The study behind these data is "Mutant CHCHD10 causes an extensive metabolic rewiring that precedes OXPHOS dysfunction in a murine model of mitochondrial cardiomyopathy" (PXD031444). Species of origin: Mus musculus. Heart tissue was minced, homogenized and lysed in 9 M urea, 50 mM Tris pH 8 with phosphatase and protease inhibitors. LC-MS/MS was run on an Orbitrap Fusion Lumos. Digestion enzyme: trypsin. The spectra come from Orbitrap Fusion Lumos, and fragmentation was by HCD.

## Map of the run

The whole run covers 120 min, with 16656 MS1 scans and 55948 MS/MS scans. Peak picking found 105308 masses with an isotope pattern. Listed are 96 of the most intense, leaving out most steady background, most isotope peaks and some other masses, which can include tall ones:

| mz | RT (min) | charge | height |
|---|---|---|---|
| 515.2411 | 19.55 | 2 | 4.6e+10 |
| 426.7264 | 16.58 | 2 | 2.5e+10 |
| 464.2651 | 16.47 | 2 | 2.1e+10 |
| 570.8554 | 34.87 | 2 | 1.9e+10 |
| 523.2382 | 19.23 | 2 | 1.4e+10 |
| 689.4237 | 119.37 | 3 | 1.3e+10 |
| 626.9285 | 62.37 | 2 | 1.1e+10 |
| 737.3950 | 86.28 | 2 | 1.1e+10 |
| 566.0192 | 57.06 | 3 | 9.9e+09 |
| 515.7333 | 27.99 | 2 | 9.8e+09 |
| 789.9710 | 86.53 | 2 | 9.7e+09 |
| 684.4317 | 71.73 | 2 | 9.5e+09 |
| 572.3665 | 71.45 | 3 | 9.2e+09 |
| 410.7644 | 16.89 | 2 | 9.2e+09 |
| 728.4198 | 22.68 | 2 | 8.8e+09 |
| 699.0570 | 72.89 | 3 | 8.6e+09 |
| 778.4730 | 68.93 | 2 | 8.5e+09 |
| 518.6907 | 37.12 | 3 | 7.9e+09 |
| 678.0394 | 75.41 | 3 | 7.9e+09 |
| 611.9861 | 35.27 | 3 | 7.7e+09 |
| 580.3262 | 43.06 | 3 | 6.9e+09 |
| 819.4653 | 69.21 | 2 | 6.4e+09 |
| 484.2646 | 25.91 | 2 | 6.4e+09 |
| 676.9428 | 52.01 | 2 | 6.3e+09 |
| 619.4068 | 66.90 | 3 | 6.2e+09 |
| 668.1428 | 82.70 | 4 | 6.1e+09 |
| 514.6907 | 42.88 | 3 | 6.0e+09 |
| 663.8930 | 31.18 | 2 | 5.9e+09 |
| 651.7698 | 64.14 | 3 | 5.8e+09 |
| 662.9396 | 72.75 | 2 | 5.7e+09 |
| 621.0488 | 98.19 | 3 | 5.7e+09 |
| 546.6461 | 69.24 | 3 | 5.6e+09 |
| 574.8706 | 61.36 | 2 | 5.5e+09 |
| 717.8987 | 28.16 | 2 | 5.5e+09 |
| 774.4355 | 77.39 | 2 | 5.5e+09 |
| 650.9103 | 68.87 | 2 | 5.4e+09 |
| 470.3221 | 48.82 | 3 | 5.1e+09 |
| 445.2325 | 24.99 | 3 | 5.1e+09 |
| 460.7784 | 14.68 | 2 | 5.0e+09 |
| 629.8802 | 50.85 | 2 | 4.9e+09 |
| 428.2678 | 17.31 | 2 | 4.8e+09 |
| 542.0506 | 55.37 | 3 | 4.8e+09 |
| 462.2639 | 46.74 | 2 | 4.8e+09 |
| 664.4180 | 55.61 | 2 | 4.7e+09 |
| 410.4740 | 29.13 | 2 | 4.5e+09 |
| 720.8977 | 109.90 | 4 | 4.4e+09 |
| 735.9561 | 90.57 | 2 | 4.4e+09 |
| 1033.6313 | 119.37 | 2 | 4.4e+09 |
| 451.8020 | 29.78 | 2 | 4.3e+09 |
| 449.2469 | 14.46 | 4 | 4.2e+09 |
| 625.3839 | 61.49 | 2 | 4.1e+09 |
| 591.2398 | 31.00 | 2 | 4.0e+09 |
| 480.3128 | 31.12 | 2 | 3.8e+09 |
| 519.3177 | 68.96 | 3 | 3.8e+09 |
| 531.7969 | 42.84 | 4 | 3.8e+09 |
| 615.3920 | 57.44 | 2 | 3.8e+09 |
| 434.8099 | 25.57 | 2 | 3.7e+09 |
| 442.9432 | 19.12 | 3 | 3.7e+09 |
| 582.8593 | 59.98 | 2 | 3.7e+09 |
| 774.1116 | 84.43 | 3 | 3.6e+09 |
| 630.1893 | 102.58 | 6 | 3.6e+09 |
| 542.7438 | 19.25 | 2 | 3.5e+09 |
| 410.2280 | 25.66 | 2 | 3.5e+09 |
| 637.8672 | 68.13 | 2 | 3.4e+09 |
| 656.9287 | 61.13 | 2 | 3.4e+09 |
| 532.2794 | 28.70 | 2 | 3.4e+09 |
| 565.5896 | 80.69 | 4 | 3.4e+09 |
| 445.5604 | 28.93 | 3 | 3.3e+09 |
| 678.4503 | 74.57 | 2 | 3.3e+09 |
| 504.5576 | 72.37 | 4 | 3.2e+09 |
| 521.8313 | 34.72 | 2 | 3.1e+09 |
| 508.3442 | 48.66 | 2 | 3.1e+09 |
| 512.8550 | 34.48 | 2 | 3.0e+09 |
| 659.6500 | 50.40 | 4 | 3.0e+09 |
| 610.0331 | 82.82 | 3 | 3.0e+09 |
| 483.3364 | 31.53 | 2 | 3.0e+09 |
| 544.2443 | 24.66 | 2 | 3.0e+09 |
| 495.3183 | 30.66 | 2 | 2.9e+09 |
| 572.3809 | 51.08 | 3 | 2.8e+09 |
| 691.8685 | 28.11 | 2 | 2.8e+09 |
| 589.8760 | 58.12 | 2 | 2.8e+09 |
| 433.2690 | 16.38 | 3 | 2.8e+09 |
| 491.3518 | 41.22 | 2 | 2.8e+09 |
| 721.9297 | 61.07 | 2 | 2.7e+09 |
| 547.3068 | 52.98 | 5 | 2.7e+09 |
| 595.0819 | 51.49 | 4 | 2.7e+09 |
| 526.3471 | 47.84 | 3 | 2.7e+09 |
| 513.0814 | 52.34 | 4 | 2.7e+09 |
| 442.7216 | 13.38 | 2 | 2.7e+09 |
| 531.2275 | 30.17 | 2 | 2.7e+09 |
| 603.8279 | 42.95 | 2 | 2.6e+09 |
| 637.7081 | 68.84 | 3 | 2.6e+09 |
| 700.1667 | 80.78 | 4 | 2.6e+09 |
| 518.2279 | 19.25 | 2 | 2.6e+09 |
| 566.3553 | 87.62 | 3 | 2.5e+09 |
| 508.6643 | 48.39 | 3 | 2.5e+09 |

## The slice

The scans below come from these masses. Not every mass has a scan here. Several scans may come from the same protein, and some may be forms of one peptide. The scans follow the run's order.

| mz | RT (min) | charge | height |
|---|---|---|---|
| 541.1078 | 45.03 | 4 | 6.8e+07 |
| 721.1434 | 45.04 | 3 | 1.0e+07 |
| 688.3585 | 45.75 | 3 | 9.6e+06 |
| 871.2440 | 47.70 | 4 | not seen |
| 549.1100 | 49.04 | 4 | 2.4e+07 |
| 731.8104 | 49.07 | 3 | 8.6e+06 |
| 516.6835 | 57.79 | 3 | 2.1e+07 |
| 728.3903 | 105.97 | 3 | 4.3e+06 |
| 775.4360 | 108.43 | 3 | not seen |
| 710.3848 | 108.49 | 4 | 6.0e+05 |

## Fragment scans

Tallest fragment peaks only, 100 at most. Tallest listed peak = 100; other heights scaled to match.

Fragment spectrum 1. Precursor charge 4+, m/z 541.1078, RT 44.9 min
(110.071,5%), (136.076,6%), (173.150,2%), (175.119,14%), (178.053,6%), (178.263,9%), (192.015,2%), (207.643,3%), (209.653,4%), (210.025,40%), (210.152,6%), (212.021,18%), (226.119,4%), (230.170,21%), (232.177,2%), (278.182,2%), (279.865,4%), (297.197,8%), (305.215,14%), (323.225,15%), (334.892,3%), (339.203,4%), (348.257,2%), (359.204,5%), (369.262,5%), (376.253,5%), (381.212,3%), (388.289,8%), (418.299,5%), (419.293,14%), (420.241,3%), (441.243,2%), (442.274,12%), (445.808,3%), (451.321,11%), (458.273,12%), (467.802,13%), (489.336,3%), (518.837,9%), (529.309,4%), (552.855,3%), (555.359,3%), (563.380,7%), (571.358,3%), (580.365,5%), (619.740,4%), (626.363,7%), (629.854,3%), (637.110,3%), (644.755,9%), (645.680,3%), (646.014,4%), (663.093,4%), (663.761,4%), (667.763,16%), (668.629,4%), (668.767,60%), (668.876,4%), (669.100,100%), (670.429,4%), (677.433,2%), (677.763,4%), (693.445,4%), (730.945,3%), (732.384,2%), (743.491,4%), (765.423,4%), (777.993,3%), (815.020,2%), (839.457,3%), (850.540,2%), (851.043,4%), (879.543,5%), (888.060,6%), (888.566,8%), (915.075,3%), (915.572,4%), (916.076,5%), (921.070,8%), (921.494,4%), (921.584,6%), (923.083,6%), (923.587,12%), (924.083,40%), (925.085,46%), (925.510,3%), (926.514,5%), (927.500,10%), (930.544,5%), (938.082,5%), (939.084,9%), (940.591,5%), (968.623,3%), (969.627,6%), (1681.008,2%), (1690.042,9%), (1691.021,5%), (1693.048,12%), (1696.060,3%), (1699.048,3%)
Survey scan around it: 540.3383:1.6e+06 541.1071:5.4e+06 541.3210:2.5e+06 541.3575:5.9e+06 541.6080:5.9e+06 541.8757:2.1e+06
Possible identities:
1. [+304.2071]-ALK[+304.2071]DK[+304.2071]IEK[+304.2071] [90%]
Assigned peaks:
intact tag 305.22
y1 451.32
b4²⁺ 518.84
y4²⁺ 563.38
b1 376.25
y2 580.37
y3 693.45
b2 489.34
a1 348.26

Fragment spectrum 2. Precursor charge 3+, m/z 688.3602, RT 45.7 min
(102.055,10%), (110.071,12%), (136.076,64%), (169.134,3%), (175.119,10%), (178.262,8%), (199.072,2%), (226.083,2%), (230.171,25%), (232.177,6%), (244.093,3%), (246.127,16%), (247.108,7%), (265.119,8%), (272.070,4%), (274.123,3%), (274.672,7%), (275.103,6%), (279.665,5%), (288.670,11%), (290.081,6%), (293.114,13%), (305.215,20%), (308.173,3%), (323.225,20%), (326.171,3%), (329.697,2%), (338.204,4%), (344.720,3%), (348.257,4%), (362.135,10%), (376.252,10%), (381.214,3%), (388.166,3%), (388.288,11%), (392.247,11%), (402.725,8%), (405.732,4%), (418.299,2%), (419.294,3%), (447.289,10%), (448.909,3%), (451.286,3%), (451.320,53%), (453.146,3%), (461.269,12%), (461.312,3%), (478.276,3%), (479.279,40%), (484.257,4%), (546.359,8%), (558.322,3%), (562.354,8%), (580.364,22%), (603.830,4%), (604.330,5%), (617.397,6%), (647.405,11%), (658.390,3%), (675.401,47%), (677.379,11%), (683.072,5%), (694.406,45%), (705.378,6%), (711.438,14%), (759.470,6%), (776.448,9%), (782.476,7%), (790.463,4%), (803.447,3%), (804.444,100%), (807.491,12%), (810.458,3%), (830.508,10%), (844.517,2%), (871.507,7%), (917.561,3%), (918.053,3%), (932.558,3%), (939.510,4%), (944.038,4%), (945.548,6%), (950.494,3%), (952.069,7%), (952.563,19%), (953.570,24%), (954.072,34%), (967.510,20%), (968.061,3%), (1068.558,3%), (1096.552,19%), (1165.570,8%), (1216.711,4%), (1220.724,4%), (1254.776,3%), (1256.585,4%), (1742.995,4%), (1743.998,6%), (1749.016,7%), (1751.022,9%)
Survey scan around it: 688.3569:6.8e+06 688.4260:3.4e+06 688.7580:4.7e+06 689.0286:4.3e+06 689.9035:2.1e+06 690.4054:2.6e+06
Possible identities:
1. [+304.2071]-SSPVEYEC[+57.0215]INEK[+304.2071] [99%]
Assigned peaks:
b5 804.44
Y immonium 136.08
y1 451.32
b4 675.40
y3 694.41
b2 479.28
y2 580.36
b6 967.51
intact tag 305.22
b7 1096.55
int. C[+57.0215]I-CO 246.13
int. EY 293.11
b2-H2O 461.27
y4 807.49
y3-NH3 677.38
b1 392.25
a4 647.41
E immonium 102.06
a5 776.45
int. EY-CO 265.12
y2-H2O 562.35
int. EY-H2O 275.10
int. EC[+57.0215] 290.08
y4-NH3 790.46
a6 939.51
int. EC[+57.0215]-H2O 272.07
b8 1256.59
int. YEC[+57.0215] 453.15
int. C[+57.0215]I 274.12
y5-NH3 950.49
a2 451.29
int. PVE 326.17
b3-H2O 558.32
a7 1068.56
int. NE 244.09
int. C[+57.0215]IN 388.17
int. NE-H2O 226.08

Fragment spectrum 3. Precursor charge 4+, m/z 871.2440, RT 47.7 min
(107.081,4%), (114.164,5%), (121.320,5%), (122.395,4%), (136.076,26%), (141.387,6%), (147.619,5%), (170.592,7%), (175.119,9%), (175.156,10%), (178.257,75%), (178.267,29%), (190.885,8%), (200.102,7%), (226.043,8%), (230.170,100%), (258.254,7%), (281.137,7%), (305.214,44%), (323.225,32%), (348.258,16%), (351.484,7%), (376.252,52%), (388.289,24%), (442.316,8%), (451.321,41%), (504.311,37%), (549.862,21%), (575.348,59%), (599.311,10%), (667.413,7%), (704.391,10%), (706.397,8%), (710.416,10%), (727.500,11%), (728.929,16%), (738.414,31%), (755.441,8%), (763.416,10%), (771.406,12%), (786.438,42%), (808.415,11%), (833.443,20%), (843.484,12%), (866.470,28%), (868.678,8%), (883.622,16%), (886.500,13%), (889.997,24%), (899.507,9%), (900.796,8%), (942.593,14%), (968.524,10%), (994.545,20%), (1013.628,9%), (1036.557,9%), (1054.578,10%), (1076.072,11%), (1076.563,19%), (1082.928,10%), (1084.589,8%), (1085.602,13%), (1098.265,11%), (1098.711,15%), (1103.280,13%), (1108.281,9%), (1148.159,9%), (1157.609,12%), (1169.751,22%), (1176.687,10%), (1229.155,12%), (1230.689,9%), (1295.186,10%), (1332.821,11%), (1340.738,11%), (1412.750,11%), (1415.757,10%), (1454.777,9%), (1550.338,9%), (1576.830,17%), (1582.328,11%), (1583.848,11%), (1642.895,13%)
Possible identities:
1. [+304.2071]-AQAYQTGK[+304.2071]DISTNYYASQK[+304.2071]K[+304.2071] [99%]
Assigned peaks:
b3 575.35
b1 376.25
intact tag 305.21
b9²⁺ 786.44
y1 451.32
b2 504.31
b4 738.41
b5 866.47
Y immonium 136.08
y5 1169.75
y4²⁺ 549.86
a1 348.26
b8²⁺ 728.93
y2 883.62
y4 1098.71
b11²⁺ 886.50
y6 1332.82
a4 710.42
y10²⁺ 899.51
y2²⁺ 442.32

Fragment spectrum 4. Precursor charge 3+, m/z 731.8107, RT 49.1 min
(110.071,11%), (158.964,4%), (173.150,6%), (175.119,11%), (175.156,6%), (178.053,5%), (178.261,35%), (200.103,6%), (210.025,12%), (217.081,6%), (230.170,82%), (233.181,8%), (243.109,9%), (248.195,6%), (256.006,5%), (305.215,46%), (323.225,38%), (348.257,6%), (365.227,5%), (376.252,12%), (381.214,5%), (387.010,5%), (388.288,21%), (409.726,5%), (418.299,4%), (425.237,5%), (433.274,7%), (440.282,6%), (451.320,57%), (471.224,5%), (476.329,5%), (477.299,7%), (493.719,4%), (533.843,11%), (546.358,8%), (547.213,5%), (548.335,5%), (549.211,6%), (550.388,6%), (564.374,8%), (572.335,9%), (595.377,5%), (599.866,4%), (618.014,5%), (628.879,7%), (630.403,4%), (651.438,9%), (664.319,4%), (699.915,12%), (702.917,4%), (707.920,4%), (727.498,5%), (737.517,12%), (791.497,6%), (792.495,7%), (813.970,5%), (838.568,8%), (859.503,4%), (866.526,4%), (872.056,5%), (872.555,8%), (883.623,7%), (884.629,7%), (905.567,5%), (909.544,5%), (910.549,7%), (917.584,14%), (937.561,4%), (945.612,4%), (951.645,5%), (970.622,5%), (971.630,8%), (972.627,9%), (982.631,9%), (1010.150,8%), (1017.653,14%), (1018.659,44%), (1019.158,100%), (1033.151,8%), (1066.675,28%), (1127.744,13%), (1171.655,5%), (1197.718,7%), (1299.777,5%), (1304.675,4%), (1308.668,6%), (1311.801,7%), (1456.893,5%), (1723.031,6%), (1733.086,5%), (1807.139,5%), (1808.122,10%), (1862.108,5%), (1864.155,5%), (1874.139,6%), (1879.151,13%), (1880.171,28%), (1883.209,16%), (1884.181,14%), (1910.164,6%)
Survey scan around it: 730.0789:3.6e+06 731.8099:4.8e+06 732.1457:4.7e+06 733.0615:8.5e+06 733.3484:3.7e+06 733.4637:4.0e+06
Possible identities:
1. [+304.2071]-K[+304.2071]TLDMIK[+304.2071]K[+304.2071] [99%]
Assigned peaks:
y1 451.32
intact tag 305.22
b4 1066.68
y4 1127.74
b1 737.52
b4²⁺ 533.84
b2 838.57
b7²⁺+i 872.56
y4²⁺ 564.37
b5 1197.72
y2+i 884.63
y2 883.62
b3²⁺ 476.33
b7²⁺ 872.06
y7 1456.89
b3 951.65

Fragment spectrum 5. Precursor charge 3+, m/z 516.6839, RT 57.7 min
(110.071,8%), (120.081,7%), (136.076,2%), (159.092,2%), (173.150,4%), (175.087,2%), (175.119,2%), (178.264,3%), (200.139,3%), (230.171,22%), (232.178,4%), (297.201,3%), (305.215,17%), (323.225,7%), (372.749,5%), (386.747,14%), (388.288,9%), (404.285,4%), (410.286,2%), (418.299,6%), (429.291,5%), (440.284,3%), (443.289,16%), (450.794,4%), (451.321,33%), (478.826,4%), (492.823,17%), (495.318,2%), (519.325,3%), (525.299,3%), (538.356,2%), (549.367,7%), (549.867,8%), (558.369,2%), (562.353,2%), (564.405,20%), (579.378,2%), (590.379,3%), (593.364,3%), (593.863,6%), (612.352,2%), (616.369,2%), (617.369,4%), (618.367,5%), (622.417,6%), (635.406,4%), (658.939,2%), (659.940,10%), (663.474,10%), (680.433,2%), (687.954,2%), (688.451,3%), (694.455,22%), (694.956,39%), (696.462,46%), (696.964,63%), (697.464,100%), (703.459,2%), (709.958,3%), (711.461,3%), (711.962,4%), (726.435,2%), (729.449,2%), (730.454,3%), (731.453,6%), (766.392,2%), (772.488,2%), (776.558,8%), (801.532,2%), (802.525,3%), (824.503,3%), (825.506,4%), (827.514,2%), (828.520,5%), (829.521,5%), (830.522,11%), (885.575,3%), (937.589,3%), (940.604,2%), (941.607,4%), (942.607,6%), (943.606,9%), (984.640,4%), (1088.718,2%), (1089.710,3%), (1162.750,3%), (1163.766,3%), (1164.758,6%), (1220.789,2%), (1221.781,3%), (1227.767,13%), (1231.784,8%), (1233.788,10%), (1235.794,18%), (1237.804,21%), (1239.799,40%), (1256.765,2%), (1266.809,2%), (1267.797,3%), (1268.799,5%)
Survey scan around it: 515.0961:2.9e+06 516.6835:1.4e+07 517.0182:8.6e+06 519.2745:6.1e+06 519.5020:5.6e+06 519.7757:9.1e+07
Possible identities: no reliable match

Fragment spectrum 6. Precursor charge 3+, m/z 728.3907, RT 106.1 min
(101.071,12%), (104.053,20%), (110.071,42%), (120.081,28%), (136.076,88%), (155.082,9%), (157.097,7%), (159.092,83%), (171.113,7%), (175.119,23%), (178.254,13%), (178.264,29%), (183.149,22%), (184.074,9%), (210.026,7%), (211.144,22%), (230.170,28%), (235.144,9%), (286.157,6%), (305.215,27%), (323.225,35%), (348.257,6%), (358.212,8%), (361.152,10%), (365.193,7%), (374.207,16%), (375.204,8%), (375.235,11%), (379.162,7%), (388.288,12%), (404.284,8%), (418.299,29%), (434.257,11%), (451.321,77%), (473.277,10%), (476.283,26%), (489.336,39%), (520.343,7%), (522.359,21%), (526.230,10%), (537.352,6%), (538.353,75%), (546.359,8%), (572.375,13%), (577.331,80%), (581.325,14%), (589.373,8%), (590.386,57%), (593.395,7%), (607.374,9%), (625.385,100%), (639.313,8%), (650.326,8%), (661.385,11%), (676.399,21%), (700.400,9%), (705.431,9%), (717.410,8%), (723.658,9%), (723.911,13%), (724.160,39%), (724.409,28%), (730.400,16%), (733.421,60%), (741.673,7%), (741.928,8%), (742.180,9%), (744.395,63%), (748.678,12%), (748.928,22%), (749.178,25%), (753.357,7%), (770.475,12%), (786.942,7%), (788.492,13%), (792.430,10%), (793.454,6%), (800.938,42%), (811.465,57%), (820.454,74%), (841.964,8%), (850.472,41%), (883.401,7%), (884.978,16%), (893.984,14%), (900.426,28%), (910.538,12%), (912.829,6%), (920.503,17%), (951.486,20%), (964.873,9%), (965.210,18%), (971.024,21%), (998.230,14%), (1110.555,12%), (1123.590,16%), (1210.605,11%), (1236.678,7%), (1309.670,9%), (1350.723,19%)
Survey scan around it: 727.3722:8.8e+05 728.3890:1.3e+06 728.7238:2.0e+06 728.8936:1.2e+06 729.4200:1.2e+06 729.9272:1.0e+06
Possible identities:
1. YSQFINFPIYVWSSK[+304.2071] [99%]
Assigned peaks:
y3 625.39
Y immonium 136.08
W immonium 159.09
y1 451.32
y2 538.35
y4 811.47
F immonium 120.08
b7 900.43
intact tag 305.22
int. PIY 374.21
y5 910.54
b9 1110.56
Q immonium 101.07
b4 526.23
b3-H2O 361.15
int. PIYV 473.28
y3-H2O 607.37
int. FPI 358.21
b5 639.31
int. FIN 375.20
y2-H2O 520.34
b6 753.36
b7-NH3 883.40
b3 379.16
y4-H2O 793.45

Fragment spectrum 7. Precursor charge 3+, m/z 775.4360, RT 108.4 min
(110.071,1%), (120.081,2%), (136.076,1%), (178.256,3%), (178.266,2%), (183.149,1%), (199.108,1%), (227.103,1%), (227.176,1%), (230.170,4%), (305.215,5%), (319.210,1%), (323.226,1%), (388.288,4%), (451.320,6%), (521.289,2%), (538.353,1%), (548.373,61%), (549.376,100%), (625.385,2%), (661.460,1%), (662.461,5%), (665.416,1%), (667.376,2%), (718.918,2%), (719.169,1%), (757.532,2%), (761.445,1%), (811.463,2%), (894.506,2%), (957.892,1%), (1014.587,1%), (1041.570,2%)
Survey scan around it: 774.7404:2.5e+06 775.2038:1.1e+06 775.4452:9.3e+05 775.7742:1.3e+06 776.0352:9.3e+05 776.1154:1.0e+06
Against scan 6, this peptide measures about 141.14 Da heavier. Shared peaks include scan 6's y1, y2, y3 and y4. Moved by the same mass: that scan's b4 to 667.38 (b3 here), b6 to 894.51 (b5 here), b7 to 1041.57 (b6 here).
Possible identities:
1. [+304.2071]-SQFINFPIYVWSSK[+304.2071] [90%]
Assigned peaks:
y1 451.32
intact tag 305.22
b6 1041.57
b5 894.51
F immonium 120.08
y3 625.39
y4 811.46
b3 667.38
Y immonium 136.08
y2 538.35

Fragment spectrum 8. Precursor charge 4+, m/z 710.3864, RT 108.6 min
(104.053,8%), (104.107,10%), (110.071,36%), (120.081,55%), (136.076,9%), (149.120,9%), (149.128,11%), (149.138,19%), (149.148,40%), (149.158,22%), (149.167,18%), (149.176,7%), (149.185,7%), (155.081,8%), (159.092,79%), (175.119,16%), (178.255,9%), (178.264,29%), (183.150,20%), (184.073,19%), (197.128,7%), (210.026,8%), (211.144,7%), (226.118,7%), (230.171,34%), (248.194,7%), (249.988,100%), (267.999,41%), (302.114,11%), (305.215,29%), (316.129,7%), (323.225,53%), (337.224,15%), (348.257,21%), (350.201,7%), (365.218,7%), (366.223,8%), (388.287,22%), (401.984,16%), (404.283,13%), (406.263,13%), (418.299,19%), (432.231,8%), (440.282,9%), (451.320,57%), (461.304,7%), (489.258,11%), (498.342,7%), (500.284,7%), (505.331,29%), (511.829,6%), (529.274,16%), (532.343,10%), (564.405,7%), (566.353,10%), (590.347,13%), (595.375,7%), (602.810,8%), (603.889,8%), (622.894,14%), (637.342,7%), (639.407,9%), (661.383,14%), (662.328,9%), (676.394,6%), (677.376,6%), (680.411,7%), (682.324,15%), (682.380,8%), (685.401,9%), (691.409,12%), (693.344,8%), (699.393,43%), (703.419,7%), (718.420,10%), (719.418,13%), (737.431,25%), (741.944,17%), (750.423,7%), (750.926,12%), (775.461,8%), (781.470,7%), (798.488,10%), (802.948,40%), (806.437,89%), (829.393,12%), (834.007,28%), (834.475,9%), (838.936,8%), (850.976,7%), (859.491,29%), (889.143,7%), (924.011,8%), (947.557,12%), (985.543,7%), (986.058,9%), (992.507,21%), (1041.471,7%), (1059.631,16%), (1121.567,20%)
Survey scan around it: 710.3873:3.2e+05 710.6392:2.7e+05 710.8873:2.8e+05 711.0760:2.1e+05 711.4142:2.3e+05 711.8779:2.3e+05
Possible identities:
1. [+304.2071]-TVWDWELMNDIK[+304.2071]PIWQR [99%]
Assigned peaks:
b4 806.44
W immonium 159.09
y5 699.39
y10²⁺ 802.95
y11²⁺ 859.49
intact tag 305.22
b2 505.33
y9²⁺ 737.43
b6 1121.57
y1 175.12
y7²⁺ 622.89
b1 406.26
b3 691.41
y3 489.26
y6²⁺ 566.35
y12²⁺ 924.01
M immonium 104.05
int. NDIK[+304.2071] 775.46
y8²⁺ 680.41
y11-NH3²⁺ 850.98
y5²⁺ 350.20

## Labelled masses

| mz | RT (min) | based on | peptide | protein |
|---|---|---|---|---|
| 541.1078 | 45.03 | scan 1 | [+304.2071]-ALK[+304.2071]DK[+304.2071]IEK[+304.2071] | Hsp90b1 |
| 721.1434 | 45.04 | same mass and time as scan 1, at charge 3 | [+304.2071]-ALK[+304.2071]DK[+304.2071]IEK[+304.2071] | Hsp90b1 |
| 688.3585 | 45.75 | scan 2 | [+304.2071]-SSPVEYEC[+57.0215]INEK[+304.2071] | Cpne3 |
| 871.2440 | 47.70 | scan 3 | [+304.2071]-AQAYQTGK[+304.2071]DISTNYYASQK[+304.2071]K[+304.2071] | Hsp90b1 |
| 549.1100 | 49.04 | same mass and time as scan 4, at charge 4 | [+304.2071]-K[+304.2071]TLDMIK[+304.2071]K[+304.2071] | Hsp90b1 |
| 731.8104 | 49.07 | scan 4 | [+304.2071]-K[+304.2071]TLDMIK[+304.2071]K[+304.2071] | Hsp90b1 |
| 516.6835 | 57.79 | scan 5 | unknown | - |
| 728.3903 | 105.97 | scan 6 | YSQFINFPIYVWSSK[+304.2071] | Hsp90b1 |
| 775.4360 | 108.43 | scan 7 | [+304.2071]-SQFINFPIYVWSSK[+304.2071] | Hsp90b1 |
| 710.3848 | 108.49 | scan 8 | [+304.2071]-TVWDWELMNDIK[+304.2071]PIWQR | Hsp90b1 |

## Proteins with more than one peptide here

- Scans 1, 3, 4, 6, 7 and 8: 6 peptides of Endoplasmin (Hsp90b1, P08113). These scans cover residues 271-285, 329-345, 467-474, 626-633 and 664-683 of its 802 residues.